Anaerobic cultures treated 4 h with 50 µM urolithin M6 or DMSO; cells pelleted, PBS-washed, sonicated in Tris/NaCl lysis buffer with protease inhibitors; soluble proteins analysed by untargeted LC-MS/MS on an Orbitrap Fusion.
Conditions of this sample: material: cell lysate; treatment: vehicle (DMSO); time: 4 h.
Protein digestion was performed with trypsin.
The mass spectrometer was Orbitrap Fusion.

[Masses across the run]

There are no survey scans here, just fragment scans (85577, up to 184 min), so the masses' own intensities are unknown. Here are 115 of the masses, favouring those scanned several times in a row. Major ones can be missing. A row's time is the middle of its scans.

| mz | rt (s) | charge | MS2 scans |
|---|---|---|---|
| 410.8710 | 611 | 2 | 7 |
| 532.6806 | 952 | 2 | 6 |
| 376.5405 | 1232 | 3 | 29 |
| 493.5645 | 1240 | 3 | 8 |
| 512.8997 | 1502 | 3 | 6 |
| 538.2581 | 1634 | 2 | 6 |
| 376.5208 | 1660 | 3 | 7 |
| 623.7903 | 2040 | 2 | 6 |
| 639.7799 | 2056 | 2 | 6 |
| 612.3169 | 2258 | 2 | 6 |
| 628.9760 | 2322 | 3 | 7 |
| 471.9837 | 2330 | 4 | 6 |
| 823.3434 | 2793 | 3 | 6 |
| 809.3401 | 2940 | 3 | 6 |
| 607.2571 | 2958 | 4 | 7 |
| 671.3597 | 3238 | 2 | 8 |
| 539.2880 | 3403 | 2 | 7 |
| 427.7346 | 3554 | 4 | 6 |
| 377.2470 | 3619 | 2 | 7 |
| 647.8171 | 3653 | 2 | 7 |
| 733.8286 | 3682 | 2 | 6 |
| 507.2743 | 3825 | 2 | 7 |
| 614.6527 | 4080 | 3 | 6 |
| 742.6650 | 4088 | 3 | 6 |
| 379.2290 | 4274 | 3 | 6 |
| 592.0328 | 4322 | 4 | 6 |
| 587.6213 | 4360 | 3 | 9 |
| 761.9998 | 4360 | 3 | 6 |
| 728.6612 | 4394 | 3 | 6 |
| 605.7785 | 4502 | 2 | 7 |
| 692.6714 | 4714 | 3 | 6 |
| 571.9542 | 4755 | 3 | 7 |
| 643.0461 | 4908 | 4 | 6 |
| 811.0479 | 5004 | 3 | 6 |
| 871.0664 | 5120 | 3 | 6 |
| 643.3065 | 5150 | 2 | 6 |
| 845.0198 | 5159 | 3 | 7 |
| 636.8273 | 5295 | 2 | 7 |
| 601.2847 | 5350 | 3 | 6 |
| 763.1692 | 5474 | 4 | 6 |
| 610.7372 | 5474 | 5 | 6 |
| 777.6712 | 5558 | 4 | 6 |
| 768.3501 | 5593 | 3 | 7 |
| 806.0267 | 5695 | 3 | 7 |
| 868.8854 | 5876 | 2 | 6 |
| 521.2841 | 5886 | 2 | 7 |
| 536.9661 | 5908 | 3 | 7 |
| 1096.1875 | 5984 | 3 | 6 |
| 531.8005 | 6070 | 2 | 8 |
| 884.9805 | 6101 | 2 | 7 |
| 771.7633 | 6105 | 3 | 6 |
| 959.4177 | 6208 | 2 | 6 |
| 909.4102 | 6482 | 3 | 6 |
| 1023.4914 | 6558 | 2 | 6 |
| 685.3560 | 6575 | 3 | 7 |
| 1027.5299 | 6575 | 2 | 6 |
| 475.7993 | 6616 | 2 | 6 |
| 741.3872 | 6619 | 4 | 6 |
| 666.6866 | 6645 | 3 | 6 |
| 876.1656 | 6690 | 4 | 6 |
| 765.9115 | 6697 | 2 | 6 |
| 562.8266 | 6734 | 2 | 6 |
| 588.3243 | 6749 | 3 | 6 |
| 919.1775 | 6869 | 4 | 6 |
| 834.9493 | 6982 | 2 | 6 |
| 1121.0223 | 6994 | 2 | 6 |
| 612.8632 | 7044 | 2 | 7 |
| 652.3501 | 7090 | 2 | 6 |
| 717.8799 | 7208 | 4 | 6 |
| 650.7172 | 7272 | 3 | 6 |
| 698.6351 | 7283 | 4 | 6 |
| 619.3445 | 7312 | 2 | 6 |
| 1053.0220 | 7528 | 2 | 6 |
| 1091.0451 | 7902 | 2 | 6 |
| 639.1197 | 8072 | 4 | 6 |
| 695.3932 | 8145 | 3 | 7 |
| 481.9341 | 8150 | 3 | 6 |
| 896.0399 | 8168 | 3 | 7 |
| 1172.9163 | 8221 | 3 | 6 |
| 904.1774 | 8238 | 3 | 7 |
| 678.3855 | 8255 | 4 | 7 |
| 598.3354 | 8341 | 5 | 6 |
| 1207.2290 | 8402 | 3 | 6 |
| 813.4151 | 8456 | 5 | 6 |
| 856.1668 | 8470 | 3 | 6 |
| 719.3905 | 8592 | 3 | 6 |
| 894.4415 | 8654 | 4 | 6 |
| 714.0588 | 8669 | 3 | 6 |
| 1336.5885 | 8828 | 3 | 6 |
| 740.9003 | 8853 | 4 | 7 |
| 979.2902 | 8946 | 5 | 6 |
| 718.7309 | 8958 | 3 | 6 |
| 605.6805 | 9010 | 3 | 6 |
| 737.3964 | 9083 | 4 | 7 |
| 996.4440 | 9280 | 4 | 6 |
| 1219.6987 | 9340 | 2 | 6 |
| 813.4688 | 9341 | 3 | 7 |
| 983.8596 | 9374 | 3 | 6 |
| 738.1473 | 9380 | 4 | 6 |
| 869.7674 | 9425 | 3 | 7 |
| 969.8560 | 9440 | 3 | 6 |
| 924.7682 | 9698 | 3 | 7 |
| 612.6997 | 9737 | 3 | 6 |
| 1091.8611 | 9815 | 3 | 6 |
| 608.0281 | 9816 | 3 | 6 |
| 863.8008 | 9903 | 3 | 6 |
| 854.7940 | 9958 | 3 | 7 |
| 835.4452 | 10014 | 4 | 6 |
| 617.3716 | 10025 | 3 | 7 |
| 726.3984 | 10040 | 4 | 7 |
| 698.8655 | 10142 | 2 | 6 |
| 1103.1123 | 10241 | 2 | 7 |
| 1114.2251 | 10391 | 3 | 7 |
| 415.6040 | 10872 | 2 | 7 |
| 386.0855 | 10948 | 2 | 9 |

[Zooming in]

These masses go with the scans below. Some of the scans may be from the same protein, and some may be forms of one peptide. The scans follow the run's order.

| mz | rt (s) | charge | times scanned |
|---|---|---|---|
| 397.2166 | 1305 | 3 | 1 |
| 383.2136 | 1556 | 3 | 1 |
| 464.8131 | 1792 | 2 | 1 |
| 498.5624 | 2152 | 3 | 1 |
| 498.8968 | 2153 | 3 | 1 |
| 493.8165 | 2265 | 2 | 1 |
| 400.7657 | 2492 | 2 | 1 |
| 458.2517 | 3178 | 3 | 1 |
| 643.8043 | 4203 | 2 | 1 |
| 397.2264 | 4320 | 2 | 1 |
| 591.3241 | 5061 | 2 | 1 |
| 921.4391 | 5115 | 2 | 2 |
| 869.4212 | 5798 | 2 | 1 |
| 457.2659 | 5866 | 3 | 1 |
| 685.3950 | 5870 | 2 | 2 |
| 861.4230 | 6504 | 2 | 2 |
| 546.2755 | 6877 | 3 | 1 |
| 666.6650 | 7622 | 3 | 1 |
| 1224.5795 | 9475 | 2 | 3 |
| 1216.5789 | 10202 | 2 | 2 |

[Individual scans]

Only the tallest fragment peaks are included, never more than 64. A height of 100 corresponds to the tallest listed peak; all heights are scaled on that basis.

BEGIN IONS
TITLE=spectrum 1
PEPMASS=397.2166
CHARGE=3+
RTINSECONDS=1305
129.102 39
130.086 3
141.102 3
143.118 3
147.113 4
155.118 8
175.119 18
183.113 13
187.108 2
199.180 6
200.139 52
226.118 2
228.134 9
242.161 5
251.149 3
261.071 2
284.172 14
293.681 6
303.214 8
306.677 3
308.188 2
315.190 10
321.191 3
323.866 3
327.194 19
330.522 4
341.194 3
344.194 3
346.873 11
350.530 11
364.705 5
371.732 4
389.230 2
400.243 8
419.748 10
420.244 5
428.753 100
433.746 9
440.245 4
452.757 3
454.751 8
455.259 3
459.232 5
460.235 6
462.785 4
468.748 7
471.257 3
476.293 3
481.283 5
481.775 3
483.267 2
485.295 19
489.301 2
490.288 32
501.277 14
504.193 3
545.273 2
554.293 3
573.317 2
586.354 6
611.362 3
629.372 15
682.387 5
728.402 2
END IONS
Interpreted peaks: 175.119: y1, 200.139: a2, 228.134: b2, 303.214: y2, 455.259: b5
Ranked matches:
1. NLGGIK(+58.01)DMKR [outside chance, 30%]
2. NLGGIKDMK(+58.01)R [outside chance, 5%]
3. anything else [favoured, 65%]
The fragments leave the site open.
From: Small ribosomal subunit protein uS2 (rpsB, C0D9G4, [Clostridium] asparagiforme), if the peptide is right

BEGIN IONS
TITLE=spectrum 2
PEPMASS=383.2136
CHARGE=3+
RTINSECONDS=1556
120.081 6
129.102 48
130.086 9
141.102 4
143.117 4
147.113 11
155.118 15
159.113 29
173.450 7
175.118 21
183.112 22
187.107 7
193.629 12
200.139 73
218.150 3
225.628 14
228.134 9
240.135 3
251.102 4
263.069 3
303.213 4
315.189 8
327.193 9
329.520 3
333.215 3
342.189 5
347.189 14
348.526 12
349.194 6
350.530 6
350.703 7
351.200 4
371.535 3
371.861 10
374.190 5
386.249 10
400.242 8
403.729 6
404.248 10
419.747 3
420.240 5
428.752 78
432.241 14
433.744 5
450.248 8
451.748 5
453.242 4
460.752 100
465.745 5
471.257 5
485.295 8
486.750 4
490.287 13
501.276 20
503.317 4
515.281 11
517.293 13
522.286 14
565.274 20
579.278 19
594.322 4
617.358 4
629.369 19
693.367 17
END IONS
Interpreted peaks: 175.118: y1, 193.629: y3-64^2, 200.139: a2, 225.628: y3^2, 228.134: b2, 303.213: y2, 315.189: y5-64^2, 347.189: y5^2, 386.249: y3-64, 400.242: y7-64^2, 403.729: y6^2, 428.752: y8-64^2, 432.241: y7^2, 450.248: y3, 451.748: y8-18^2, 460.752: y8^2, 485.295: y9-64^2, 501.276: y4-64, 517.293: y9^2, 565.274: y4, 629.369: y5-64, 693.367: y5
Ranked matches:
1. NLGGIKDM(+15.99)KR [secure, 99%]
From: Small ribosomal subunit protein uS2 (rpsB, C0D9G4, [Clostridium] asparagiforme)

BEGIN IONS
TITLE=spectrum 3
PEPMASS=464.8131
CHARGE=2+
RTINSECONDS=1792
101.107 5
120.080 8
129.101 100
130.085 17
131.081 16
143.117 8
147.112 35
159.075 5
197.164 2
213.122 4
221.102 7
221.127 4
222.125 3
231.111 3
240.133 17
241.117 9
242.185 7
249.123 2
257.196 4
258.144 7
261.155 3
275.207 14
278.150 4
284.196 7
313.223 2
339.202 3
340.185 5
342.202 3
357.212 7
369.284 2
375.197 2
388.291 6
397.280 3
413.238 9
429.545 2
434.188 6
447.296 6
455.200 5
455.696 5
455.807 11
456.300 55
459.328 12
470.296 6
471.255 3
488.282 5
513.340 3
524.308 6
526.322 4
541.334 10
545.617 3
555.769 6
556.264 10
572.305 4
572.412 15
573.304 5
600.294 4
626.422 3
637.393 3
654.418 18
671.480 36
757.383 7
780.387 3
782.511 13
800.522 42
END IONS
Interpreted peaks: 101.107: a1, 129.101: y1-18, 130.085: y1-17, 147.112: y1, 240.133: b2-18, 241.117: b2-17, 242.185: int LK, 257.196: y2-18, 258.144: b2, 275.207: y2, 284.196: int VIA, 313.223: int ALK, 339.202: b3-18, 340.185: b3-17, 342.202: int EVI, 357.212: b3, 388.291: y3, 397.280: int VIAL, 413.238: int EVIA, 455.807: p-18^2, 456.300: p-17^2, 459.328: y4, 470.296: b4, 513.340: a5, 524.308: b5-17, 541.334: b5, 572.412: y5, 626.422: a6, 637.393: b6-17, 654.418: b6, 671.480: y6, 782.511: b7, 800.522: y7
Ranked matches:
1. KEVIALKK [secure, 99%]
From: Small ribosomal subunit protein uS2 (rpsB, C0D9G4, [Clostridium] asparagiforme)

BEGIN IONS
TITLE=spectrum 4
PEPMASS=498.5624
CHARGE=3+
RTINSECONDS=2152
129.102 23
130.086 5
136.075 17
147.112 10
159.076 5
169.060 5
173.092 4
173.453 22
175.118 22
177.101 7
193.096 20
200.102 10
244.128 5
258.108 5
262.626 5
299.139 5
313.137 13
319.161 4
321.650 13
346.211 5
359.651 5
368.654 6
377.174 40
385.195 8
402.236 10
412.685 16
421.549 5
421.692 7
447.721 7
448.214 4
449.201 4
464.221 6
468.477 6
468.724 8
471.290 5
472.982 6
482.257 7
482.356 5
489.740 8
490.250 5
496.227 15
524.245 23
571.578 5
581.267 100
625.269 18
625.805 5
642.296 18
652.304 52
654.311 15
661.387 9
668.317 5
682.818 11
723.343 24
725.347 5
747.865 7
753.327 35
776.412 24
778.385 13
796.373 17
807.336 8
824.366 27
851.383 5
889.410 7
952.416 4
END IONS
Interpreted peaks: 159.076: a2, 169.060: b2-18, 175.118: y1, 200.102: int QA, 258.108: int EQ, 262.626: y4^2, 313.137: b6-18^2, 377.174: y3, 385.195: int GGNR, 412.685: b8-18^2, 421.692: b8^2, 496.227: b5-18, 524.245: y4, 581.267: y5, 625.269: b6-18, 625.805: y11^2, 652.304: y6, 654.311: y12^2, 682.818: y13^2, 723.343: y7, 753.327: b7-18, 824.366: b8-18, 952.416: b10-18
Ranked matches:
1. EGGNREQAAGFSDR [secure, 99%]
From: Tetratricopeptide repeat protein (WMQ36_04325, A0ABV1D1C4, Enterocloster hominis)

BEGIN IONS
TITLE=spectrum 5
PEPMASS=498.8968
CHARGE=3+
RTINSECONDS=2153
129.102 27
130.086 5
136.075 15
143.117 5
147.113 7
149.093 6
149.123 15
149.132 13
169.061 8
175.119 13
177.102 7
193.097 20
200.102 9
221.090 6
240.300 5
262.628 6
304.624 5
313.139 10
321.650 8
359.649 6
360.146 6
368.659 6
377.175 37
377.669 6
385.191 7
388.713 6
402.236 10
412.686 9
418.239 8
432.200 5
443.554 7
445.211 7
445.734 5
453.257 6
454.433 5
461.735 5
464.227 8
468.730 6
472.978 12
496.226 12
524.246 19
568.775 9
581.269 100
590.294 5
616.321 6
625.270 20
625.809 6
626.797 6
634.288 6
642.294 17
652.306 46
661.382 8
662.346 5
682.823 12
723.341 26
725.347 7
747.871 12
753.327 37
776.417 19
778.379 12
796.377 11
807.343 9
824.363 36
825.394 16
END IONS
Interpreted peaks: 169.061: b2-18, 175.119: y1, 200.102: int QA, 262.628: y4^2, 313.139: b6-18^2, 360.146: y3-17, 377.175: y3, 385.191: int GGNR, 412.686: b8-18^2, 496.226: b5-18, 524.246: y4, 568.775: y10^2, 581.269: y5, 625.270: b6-18, 634.288: y6-18, 652.306: y6, 682.823: y13^2, 723.341: y7, 753.327: b7-18, 824.363: b8-18
Ranked matches:
1. EGGNREQAAGFSDR as its M+1 isotope [secure, 99%]
From: Tetratricopeptide repeat protein (WMQ36_04325, A0ABV1D1C4, Enterocloster hominis)

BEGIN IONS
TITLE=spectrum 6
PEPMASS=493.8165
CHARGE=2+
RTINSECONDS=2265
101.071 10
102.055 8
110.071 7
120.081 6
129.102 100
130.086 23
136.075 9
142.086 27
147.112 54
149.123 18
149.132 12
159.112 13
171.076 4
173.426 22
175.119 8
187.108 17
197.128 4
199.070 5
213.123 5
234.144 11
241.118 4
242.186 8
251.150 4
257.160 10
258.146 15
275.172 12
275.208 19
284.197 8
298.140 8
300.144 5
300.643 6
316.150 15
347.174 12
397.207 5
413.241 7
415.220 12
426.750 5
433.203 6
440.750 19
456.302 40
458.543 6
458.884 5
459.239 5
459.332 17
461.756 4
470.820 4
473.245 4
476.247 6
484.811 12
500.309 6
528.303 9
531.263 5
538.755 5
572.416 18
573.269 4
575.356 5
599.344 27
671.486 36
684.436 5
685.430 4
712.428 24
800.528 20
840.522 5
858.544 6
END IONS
Relative to scan 3, this peptide measures about 58.01 Da heavier. The peaks in common include scan 3's y1, y2, y4, y5, y6 and y7. Shifted by that mass: scan 3's b2 to 316.150, b3 to 415.220, b4 to 528.303, b5 to 599.344, b6 to 712.428.
Interpreted peaks: 102.055: Imm-E, 129.102: y1-18, 130.086: y1-17, 147.112: y1, 159.112: a1, 275.208: y2, 284.197: int VIA, 298.140: b2-18, 316.150: b2, 397.207: b3-18, 413.241: int EVIA, 415.220: b3, 459.332: y4, 484.811: p-18^2, 500.309: a4, 528.303: b4, 572.416: y5, 599.344: b5, 671.486: y6, 684.436: a6, 712.428: b6, 800.528: y7, 840.522: b7
Ranked matches:
1. K(+58.01)EVIALKK [favoured, 75%]
2. anything else [outside chance, 25%]
From: Small ribosomal subunit protein uS2 (rpsB, C0D9G4, [Clostridium] asparagiforme), if the peptide is right

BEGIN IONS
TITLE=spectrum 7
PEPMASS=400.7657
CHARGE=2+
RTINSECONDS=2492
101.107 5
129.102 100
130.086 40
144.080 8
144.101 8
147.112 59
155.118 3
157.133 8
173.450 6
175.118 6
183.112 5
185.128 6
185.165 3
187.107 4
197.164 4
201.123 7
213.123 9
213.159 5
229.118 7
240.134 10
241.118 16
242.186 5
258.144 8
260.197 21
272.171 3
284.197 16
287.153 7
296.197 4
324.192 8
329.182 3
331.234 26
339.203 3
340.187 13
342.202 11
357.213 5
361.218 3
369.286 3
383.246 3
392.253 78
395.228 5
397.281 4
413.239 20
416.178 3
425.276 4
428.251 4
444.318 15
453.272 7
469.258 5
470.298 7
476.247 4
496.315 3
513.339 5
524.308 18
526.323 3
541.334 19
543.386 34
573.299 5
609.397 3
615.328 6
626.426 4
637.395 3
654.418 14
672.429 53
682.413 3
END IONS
Compared with scan 3, the neutral mass is about 128.09 Da lighter. Recurring here: scan 3's b2, b3, b4, b5, b6 and y1. Shifted by that mass: that scan's y3 to 260.197 (y2 here), y4 to 331.234 (y3 here), y5 to 444.318 (y4 here), y6 to 543.386 (y5 here), y7 to 672.429 (y6 here).
Interpreted peaks: 101.107: a1, 129.102: y1-18, 130.086: y1-17, 147.112: y1, 157.133: int IA-28, 185.128: int IA, 185.165: int VI-28, 201.123: int EV-28, 213.159: int VI, 229.118: int EV, 240.134: b2-18, 241.118: b2-17, 242.186: y2-18, 258.144: b2, 260.197: y2, 284.197: int VIA, 324.192: int EVI-18, 331.234: y3, 339.203: b3-18, 340.187: b3-17, 342.202: int EVI, 357.213: b3, 392.253: p-17^2, 397.281: int VIAL, 413.239: int EVIA, 444.318: y4, 453.272: b4-17, 470.298: b4, 513.339: a5, 524.308: b5-17, 541.334: b5, 543.386: y5, 626.426: a6, 637.395: b6-17, 654.418: b6, 672.429: y6
Ranked matches:
1. KEVIALK [secure, 99%]
From: Small ribosomal subunit protein uS2 (rpsB, C0D9G4, [Clostridium] asparagiforme)

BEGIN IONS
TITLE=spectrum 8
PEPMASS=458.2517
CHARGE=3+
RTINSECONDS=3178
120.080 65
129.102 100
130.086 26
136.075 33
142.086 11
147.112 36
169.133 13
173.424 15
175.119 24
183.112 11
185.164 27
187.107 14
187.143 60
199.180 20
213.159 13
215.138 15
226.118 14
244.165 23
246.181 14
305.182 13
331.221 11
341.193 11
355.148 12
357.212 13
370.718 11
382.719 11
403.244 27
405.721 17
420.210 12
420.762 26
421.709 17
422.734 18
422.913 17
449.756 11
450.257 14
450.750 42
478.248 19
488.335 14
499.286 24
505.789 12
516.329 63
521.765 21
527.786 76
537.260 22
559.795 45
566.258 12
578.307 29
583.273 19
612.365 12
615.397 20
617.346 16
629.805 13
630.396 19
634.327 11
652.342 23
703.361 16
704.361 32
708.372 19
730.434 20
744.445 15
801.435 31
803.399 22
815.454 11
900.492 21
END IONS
Interpreted peaks: none
Ranked matches: no confident match

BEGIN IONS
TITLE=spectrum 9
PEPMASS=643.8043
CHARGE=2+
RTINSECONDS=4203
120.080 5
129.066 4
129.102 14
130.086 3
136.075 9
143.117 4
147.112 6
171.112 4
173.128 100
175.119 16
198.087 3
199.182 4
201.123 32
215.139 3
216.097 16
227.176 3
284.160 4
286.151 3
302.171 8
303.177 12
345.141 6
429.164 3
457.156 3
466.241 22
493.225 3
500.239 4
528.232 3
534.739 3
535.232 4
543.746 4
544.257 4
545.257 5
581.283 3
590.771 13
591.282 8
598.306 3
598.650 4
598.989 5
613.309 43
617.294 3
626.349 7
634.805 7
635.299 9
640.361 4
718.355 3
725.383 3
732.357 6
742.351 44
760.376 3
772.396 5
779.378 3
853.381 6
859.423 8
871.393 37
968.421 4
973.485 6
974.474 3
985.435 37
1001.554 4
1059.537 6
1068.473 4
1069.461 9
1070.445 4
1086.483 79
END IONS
Interpreted peaks: 120.080: Imm-F, 136.075: Imm-Y, 173.128: a2, 175.119: y1, 198.087: int TN-18, 201.123: b2, 215.139: int IT, 216.097: int TN, 284.160: b3-18, 286.151: y2-17, 302.171: b3, 303.177: y2, 345.141: int TNE, 466.241: y3, 493.225: y7^2, 528.232: b5-17, 534.739: y8-18^2, 535.232: y8-17^2, 543.746: y8^2, 545.257: b5, 591.282: y9-18^2, 613.309: y4, 634.805: p-18^2, 742.351: y5, 853.381: y6-18, 871.393: y6, 985.435: y7, 1068.473: y8-18, 1069.461: y8-17, 1086.483: y8
Ranked matches:
1. SITNEEFYQR [secure, 99%]
From: EDD domain protein, DegV family (CLOSTASPAR_04300, C0D4V4, [Clostridium] asparagiforme)

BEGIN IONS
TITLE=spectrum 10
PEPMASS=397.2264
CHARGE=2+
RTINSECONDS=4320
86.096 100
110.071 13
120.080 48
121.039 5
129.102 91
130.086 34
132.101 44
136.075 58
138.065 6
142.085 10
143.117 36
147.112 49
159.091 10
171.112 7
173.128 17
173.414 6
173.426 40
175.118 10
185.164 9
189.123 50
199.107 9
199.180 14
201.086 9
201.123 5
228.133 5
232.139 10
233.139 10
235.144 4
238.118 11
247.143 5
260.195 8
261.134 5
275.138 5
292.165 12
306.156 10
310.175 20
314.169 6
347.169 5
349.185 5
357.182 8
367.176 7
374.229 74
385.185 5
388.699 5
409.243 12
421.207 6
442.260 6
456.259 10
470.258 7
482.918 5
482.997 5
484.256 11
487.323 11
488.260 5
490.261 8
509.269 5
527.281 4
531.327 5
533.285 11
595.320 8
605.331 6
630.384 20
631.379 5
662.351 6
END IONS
Interpreted peaks: 86.096: Imm-L/I, 132.101: y1, 136.075: Imm-Y, 171.112: y2-18, 189.123: y2, 275.138: b2-17, 292.165: b2, 314.169: int EAL, 421.207: b3, 605.331: b5, 630.384: y6, 662.351: b6
Ranked matches:
1. YKEALGL [probable, 90%]
From: Lactoylglutathione lyase (ABID13_005270, A0A3E2VGF3, Enterocloster citroniae)

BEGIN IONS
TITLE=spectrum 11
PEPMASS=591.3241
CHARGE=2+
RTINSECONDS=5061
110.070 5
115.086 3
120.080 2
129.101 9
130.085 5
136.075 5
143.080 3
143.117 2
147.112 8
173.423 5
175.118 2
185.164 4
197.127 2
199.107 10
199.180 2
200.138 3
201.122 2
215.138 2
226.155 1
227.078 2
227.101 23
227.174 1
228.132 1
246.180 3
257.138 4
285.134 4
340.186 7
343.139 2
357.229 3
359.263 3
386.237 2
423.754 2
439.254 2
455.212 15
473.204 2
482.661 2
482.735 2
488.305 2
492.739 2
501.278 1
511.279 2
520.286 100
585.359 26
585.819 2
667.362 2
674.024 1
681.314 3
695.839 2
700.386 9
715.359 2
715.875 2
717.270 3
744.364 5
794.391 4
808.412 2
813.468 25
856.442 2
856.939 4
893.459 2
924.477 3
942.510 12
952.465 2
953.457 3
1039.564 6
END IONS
Interpreted peaks: 115.086: a2, 129.101: y1-18, 130.085: y1-17, 143.080: b2, 147.112: y1, 199.107: int PE-28, 227.101: int PE, 246.180: y2, 340.186: int PEL, 359.263: y3, 439.254: int PELV, 455.212: int PELD, 488.305: y4, 511.279: y9-18^2, 520.286: y9^2, 585.359: y5, 700.386: y6, 813.468: y7, 942.510: y8, 1039.564: y9
Ranked matches:
1. AAPELDPELVK [secure, 99%]
From: Nitrate ABC transporter substrate-binding protein (GPL26_25755, A0AA41FK00, Enterocloster citroniae)

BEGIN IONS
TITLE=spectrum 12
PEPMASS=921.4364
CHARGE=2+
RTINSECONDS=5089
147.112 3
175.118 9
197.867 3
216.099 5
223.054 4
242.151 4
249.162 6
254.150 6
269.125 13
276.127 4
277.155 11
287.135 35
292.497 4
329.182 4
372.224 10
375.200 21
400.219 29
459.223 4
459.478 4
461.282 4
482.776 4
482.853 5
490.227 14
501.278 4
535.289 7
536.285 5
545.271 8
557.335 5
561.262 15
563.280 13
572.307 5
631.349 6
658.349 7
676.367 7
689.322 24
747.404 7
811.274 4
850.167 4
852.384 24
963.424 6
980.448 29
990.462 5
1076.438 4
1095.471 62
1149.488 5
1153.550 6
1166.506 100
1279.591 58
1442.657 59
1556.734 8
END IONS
Interpreted peaks: 175.118: y1, 216.099: int SQ, 242.151: int QI, 249.162: int IY-28, 269.125: b3-18, 277.155: int IY, 287.135: b3, 329.182: int SQI, 372.224: a4, 375.200: y3, 400.219: b4, 490.227: y4, 535.289: a5, 545.271: b5-18, 561.262: y5, 563.280: b5, 676.367: b6, 689.322: y6, 747.404: b7, 852.384: y7, 963.424: y8-17, 980.448: y8, 1095.471: y9, 1149.488: y10-17, 1153.550: b10, 1166.506: y10, 1279.591: y11, 1442.657: y12
Ranked matches:
1. ASQIYLADQYQADAER [secure, 99%]
From: Nitrate ABC transporter substrate-binding protein (GPL26_25755, A0AA41FK00, Enterocloster citroniae)

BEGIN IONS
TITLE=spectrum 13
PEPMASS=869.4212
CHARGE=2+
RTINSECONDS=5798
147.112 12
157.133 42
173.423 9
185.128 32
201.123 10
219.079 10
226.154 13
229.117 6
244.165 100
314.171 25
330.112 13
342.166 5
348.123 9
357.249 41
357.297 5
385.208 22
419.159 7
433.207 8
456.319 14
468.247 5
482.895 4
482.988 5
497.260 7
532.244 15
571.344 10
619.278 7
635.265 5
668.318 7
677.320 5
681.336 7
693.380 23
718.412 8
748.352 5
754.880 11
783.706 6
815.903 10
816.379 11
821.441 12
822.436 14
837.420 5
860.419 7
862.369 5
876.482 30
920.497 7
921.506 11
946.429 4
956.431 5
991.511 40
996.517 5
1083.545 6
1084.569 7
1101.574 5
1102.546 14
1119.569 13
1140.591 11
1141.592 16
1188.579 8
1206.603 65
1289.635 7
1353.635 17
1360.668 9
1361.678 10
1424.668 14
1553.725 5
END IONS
Interpreted peaks: 147.112: y1, 157.133: a2, 185.128: b2, 219.079: int AM(+15.99), 226.154: y2-18, 244.165: y2, 314.171: b3, 330.112: int EAM(+15.99)-18, 348.123: int EAM(+15.99), 357.249: y3, 385.208: b4, 456.319: y4, 468.247: b5-64, 532.244: b5, 571.344: y5, 619.278: b6, 668.318: y12-18^2, 677.320: y12^2, 718.412: y6, 837.420: p-64^2, 860.419: p-18^2, 862.369: b8, 876.482: y8, 956.431: b10-64, 991.511: y9, 1102.546: y10-17, 1119.569: y10, 1188.579: y11-18, 1206.603: y11, 1289.635: y12-64, 1353.635: y12, 1424.668: y13, 1553.725: y14
Ranked matches:
1. AIEAM(+15.99)SQDGTFDVLPK [secure, 99%]
From: Small ribosomal subunit protein uS2 (rpsB, C0D9G4, [Clostridium] asparagiforme)
Further peaks fit a co-eluting peptide: DIFGYGYVQPVHQGR (2+), giving 229.117: b2, 433.207: b4, 497.260: y4, 693.380: y6, 821.441: y7, 1140.591: y10, 1360.668: y12

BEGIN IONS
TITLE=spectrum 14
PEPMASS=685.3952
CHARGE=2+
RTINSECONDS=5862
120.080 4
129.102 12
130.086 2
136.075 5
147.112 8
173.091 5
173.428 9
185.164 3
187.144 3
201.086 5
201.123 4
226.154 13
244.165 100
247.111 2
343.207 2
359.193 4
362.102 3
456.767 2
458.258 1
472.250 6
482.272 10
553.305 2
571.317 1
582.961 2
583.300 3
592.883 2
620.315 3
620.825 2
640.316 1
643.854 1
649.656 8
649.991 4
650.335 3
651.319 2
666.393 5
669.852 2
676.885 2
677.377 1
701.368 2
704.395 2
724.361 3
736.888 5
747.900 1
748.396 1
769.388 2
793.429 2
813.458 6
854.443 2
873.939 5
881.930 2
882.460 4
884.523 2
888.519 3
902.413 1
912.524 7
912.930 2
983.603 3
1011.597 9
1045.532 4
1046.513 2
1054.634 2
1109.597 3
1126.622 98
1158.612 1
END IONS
Interpreted peaks: 120.080: Imm-F, 129.102: y1-18, 130.086: y1-17, 147.112: y1, 226.154: y2-18, 244.165: y2, 359.193: y3, 456.767: b8^2, 458.258: y4, 482.272: b4, 553.305: b5, 666.393: b6, 676.885: p-17^2, 704.395: y6, 813.458: b7, 888.519: y8, 912.524: b8, 983.603: a9, 1011.597: b9, 1109.597: b10-17, 1126.622: b10
Ranked matches:
1. RLPDAIFVVDPK [secure, 99%]
From: Small ribosomal subunit protein uS2 (rpsB, C0D9G4, [Clostridium] asparagiforme)

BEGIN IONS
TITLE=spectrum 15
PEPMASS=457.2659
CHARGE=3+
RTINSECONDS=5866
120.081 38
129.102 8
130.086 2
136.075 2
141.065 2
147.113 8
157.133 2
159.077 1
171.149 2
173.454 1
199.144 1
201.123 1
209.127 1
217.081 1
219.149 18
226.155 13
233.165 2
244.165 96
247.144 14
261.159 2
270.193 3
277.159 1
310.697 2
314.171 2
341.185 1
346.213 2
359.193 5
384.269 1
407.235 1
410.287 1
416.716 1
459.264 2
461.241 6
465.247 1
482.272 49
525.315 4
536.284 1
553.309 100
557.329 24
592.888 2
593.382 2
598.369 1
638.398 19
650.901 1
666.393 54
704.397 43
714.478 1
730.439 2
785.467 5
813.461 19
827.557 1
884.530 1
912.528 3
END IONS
The same neutral mass as scan 14, in a different charge state and at about the same time. Shared peaks include that scan's b5, b6, b7, b8, y1, y2, y3 and y6.
Interpreted peaks: 120.081: Imm-F, 129.102: y1-18, 130.086: y1-17, 147.113: y1, 171.149: int VV-28, 199.144: int VV, 219.149: int FV-28, 226.155: y2-18, 233.165: int IF-28, 244.165: y2, 247.144: int FV, 261.159: int IF, 270.193: b2, 277.159: b5^2, 314.171: int VVD, 341.185: y3-18, 346.213: int FVV, 359.193: y3, 407.235: b7^2, 461.241: int FVVD, 465.247: b4-17, 482.272: b4, 525.315: a5, 536.284: b5-17, 553.309: b5, 557.329: y5, 638.398: a6, 666.393: b6, 704.397: y6, 785.467: a7, 813.461: b7, 884.530: a8, 912.528: b8
Ranked matches:
1. RLPDAIFVVDPK [secure, 99%]
From: Small ribosomal subunit protein uS2 (rpsB, C0D9G4, [Clostridium] asparagiforme)

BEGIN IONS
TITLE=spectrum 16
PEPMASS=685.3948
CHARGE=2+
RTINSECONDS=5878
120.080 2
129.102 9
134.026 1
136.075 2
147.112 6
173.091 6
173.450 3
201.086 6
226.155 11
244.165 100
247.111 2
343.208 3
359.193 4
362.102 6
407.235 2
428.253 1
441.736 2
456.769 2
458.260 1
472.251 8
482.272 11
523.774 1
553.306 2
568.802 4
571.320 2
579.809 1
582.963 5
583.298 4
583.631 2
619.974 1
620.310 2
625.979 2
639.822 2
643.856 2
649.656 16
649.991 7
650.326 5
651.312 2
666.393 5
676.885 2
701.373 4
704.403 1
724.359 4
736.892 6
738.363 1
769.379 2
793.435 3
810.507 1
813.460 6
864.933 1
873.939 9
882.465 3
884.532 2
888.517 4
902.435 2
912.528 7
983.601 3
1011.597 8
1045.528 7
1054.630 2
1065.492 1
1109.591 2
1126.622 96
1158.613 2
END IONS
Same precursor as scan 14 and at about the same time. Shared peaks include scan 14's b9, b10, y1, y2, y3, y4, y6 and y8.
Interpreted peaks: 120.080: Imm-F, 129.102: y1-18, 147.112: y1, 226.155: y2-18, 244.165: y2, 359.193: y3, 407.235: b7^2, 456.769: b8^2, 458.260: y4, 482.272: b4, 553.306: b5, 666.393: b6, 676.885: p-17^2, 704.403: y6, 813.460: b7, 884.532: a8, 888.517: y8, 912.528: b8, 983.601: a9, 1011.597: b9, 1109.591: b10-17, 1126.622: b10
Ranked matches:
1. RLPDAIFVVDPK [secure, 99%]
From: Small ribosomal subunit protein uS2 (rpsB, C0D9G4, [Clostridium] asparagiforme)

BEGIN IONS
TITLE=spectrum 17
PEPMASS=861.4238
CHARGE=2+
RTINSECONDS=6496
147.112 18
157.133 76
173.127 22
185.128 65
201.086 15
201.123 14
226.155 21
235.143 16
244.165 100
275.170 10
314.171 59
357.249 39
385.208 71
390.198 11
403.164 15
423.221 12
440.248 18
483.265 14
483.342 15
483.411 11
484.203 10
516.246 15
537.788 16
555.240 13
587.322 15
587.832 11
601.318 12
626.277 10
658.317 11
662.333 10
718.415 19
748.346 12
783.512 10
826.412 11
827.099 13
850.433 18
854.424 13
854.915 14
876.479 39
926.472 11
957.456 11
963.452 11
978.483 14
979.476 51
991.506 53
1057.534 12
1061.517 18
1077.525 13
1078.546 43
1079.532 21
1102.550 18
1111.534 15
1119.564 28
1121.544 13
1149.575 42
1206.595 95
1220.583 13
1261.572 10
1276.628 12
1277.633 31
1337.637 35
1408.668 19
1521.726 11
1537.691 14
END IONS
Relative to scan 13, this peptide measures about 15.99 Da lighter. Recurring here: scan 13's y1, y2, y3, y6, y8, y9, y10 and y11. Moved by the same mass: that scan's b5 to 516.246, y12 to 1337.637, y13 to 1408.668.
Interpreted peaks: 147.112: y1, 157.133: a2, 185.128: b2, 201.086: int EA, 226.155: y2-18, 244.165: y2, 314.171: b3, 357.249: y3, 385.208: b4, 516.246: b5, 718.415: y6, 876.479: y8, 991.506: y9, 1119.564: y10, 1206.595: y11, 1337.637: y12, 1408.668: y13
Ranked matches:
1. AIEAMSQDGTFDVLPK [secure, 99%]
From: Small ribosomal subunit protein uS2 (rpsB, C0D9G4, [Clostridium] asparagiforme)

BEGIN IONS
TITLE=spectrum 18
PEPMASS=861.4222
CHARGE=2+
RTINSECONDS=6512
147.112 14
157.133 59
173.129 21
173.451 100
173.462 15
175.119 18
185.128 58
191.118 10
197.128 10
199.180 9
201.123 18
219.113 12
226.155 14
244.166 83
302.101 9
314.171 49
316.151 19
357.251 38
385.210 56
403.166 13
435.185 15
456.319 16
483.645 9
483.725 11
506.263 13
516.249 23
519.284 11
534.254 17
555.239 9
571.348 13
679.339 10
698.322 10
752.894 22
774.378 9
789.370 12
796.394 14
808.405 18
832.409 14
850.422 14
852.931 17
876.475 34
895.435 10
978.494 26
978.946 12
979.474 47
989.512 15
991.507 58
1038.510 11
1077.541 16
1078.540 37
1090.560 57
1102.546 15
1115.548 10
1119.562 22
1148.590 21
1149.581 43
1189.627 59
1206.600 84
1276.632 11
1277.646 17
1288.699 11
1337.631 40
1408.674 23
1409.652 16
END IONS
The same precursor as scan 17 and at about the same time. Shared peaks include that scan's y2, y3, y8, y9, y10, y11, y12 and y13.
Interpreted peaks: 147.112: y1, 157.133: a2, 185.128: b2, 226.155: y2-18, 244.166: y2, 314.171: b3, 357.251: y3, 385.210: b4, 456.319: y4, 516.249: b5, 571.348: y5, 876.475: y8, 991.507: y9, 1102.546: y10-17, 1119.562: y10, 1206.600: y11, 1337.631: y12, 1408.674: y13
Ranked matches:
1. AIEAMSQDGTFDVLPK [secure, 99%]
From: Small ribosomal subunit protein uS2 (rpsB, C0D9G4, [Clostridium] asparagiforme)

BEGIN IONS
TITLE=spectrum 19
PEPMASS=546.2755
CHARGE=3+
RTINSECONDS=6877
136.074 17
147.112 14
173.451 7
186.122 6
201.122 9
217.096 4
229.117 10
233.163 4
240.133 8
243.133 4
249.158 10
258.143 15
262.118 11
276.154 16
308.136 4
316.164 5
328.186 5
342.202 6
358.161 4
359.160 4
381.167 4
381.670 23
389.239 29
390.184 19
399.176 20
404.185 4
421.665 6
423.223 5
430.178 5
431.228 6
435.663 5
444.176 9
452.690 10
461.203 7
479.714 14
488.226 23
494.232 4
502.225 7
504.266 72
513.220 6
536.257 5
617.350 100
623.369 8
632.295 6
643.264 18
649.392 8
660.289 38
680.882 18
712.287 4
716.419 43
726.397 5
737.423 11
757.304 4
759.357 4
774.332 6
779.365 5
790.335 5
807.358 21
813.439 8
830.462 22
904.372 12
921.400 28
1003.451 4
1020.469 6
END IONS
Interpreted peaks: 147.112: y1, 201.122: int LD-28, 229.117: int LD, 243.133: int LE, 258.143: y2-18, 262.118: b2, 276.154: y2, 328.186: int VLD, 342.202: int LDL, 358.161: int DLE, 381.167: b3-18, 389.239: y3, 399.176: b3, 404.185: b6^2, 452.690: b7-17^2, 461.203: b7^2, 502.225: b8-17^2, 504.266: y4, 513.220: int NHFN, 617.350: y5, 632.295: a5, 643.264: b5-17, 660.289: b5, 716.419: y6, 779.365: a6, 790.335: b6-17, 807.358: b6, 813.439: y7-17, 830.462: y7, 904.372: b7-17, 921.400: b7, 1003.451: b8-17, 1020.469: b8
Ranked matches:
1. FNHFNFNVLDLEK [secure, 99%]
From: Lactoylglutathione lyase (ABID13_005270, A0A3E2VGF3, Enterocloster citroniae)

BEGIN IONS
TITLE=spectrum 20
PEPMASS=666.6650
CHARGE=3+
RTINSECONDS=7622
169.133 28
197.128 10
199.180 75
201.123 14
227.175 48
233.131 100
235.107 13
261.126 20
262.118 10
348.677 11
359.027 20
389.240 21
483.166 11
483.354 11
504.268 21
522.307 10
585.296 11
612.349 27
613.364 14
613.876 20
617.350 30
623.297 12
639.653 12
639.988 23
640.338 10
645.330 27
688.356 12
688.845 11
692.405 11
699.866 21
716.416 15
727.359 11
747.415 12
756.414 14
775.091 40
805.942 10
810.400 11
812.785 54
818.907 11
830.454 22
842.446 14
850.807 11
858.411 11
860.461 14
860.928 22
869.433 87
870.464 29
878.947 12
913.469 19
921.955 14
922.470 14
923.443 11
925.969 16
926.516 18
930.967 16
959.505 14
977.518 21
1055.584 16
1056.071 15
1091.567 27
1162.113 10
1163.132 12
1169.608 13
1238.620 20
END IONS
Relative to scan 19, the neutral mass is about 361.17 Da heavier. The peaks in common include scan 19's y3, y4, y5, y6 and y7. Shifted by that mass: that scan's b2 to 623.297 (b5 here).
Interpreted peaks: 197.128: b2-64, 233.131: a2, 261.126: b2, 389.240: y3, 504.268: y4, 617.350: y5, 623.297: b5, 645.330: p-64^3, 688.356: y11^2, 716.416: y6, 810.400: y13-17^2, 818.907: y13^2, 830.454: y7, 860.928: y14-17^2, 869.433: y14^2, 925.969: y15^2, 959.505: y8-18, 977.518: y8, 1091.567: y9, 1238.620: y10
Ranked matches:
1. M(+15.99)ITFNHFNFNVLDLEK [secure, 99%]
From: Lactoylglutathione lyase (ABID13_005270, A0A3E2VGF3, Enterocloster citroniae)

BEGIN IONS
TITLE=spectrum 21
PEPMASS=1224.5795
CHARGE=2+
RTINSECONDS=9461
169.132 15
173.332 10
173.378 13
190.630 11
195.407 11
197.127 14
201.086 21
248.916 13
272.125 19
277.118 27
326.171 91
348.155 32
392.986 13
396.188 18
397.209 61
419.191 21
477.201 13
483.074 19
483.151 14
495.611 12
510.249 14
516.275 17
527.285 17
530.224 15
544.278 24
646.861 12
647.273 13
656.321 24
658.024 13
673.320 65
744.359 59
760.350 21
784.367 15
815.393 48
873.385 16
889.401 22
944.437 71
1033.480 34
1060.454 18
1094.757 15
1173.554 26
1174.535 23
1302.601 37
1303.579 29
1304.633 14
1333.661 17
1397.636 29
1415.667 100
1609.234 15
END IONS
Interpreted peaks: 201.086: y2-18, 272.125: y3-18, 326.171: int PVE, 348.155: int EAF, 396.188: b4-18, 397.209: int PVEA, 419.191: int AFEA, 510.249: b5-17, 527.285: b5, 544.278: int PVEAF, 656.321: b6, 673.320: int PVEAFE, 1033.480: y10, 1060.454: b10, 1173.554: b11, 1302.601: b12, 1397.636: b13-18, 1415.667: b13
Ranked matches:
1. QGEVLEGAM(+15.99)EIEIPVEAFEAAEA [probable, 90%]
From: Small ribosomal subunit protein uS2 (rpsB, C0D9G4, [Clostridium] asparagiforme)

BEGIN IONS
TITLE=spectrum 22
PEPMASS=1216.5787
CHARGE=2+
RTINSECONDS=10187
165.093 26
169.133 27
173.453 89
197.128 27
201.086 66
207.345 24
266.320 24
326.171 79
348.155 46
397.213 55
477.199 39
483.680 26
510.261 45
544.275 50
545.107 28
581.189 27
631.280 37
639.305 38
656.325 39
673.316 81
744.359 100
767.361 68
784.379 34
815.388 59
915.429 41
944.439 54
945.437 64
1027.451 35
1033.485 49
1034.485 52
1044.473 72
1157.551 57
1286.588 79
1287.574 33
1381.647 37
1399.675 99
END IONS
Against scan 21, this peptide measures about 16.00 Da lighter. Shared peaks include scan 21's b6 and y10. Moved by the same mass: that scan's b10 to 1044.473, b11 to 1157.551, b12 to 1286.588, b13 to 1399.675.
Interpreted peaks: 169.133: int PV-28, 197.128: int PV, 201.086: y2-18, 326.171: int PVE, 348.155: int EAF, 477.199: int EAFE, 510.261: b5-17, 544.275: int PVEAF, 639.305: b6-17, 656.325: b6, 673.316: int PVEAFE, 767.361: b8-17, 784.379: b8, 915.429: b9, 1027.451: b10-17, 1033.485: y10, 1034.485: y10 M+1, 1044.473: b10, 1157.551: b11, 1286.588: b12, 1381.647: b13-18, 1399.675: b13
Ranked matches:
1. QGEVLEGAMEIEIPVEAFEAAEA [probable, 90%]
From: Small ribosomal subunit protein uS2 (rpsB, C0D9G4, [Clostridium] asparagiforme)

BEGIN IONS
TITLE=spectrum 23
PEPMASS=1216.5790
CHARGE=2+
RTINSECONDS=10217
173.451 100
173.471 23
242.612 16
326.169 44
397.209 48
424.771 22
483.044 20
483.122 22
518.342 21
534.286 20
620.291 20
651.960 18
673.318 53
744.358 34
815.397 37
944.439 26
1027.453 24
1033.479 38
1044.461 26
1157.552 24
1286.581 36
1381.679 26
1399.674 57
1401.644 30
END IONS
Same precursor as scan 22. The peaks in common include scan 22's b10, b11, b12, b13 and y10.
Interpreted peaks: 326.169: int PVE, 397.209: int PVEA, 673.318: int PVEAFE, 1033.479: y10, 1044.461: b10, 1157.552: b11, 1286.581: b12, 1381.679: b13-18, 1399.674: b13
Ranked matches:
1. QGEVLEGAMEIEIPVEAFEAAEA [uncertain, 60%]
2. anything else [uncertain, 40%]
From: Small ribosomal subunit protein uS2 (rpsB, C0D9G4, [Clostridium] asparagiforme), if the peptide is right

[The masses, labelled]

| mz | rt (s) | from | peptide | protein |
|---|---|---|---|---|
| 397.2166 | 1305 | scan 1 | NLGGIK(+58.01)DMKR (only a guess) | rpsB, if the peptide is right |
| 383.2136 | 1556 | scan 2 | NLGGIKDM(+15.99)KR | rpsB |
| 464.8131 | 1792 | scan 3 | KEVIALKK | rpsB |
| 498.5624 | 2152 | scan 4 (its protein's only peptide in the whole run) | EGGNREQAAGFSDR | Tetratricopeptide repeat protein (A0ABV1D1C4) (rests on one peptide) |
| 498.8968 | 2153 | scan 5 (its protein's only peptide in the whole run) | EGGNREQAAGFSDR as its M+1 isotope | Tetratricopeptide repeat protein (A0ABV1D1C4) (rests on one peptide) |
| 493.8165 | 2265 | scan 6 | K(+58.01)EVIALKK (uncertain) | rpsB, if the peptide is right |
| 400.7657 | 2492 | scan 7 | KEVIALK | rpsB |
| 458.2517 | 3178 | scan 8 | not assigned | - |
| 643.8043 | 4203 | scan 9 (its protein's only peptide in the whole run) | SITNEEFYQR | EDD domain protein, DegV family (C0D4V4) (rests on one peptide) |
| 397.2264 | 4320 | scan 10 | YKEALGL | Lactoylglutathione lyase (A0A3E2VGF3) |
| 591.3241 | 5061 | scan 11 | AAPELDPELVK | Nitrate ABC transporter substrate-binding protein (A0AA41FK00) |
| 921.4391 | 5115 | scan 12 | ASQIYLADQYQADAER | Nitrate ABC transporter substrate-binding protein (A0AA41FK00) |
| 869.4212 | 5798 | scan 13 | AIEAM(+15.99)SQDGTFDVLPK | rpsB |
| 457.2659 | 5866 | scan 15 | RLPDAIFVVDPK | rpsB |
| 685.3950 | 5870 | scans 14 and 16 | RLPDAIFVVDPK | rpsB |
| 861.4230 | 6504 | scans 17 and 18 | AIEAMSQDGTFDVLPK | rpsB |
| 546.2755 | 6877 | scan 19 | FNHFNFNVLDLEK | Lactoylglutathione lyase (A0A3E2VGF3) |
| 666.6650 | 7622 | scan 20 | M(+15.99)ITFNHFNFNVLDLEK | Lactoylglutathione lyase (A0A3E2VGF3) |
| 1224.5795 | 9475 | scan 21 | QGEVLEGAM(+15.99)EIEIPVEAFEAAEA | rpsB |
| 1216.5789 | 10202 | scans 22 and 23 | QGEVLEGAMEIEIPVEAFEAAEA | rpsB |

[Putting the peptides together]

- Scans 2, 3, 7, 13, 14, 15, 16, 17, 18, 21 and 22: 6 peptides of Small ribosomal subunit protein uS2 (rpsB, C0D9G4, [Clostridium] asparagiforme). These scans cover residues 17-40, 48-68 and 127-149 of its 149 residues. Scans 1, 6 and 23 may belong here too.
- Scans 10, 19 and 20: 3 peptides of Lactoylglutathione lyase (ABID13_005270, A0A3E2VGF3, Enterocloster citroniae). These scans cover residues 1-16 and 21-27 of its 122 residues.
- Scans 11 and 12: 2 peptides of Nitrate ABC transporter substrate-binding protein (GPL26_25755, A0AA41FK00, Enterocloster citroniae). These scans cover residues 305-331 of its 369 residues.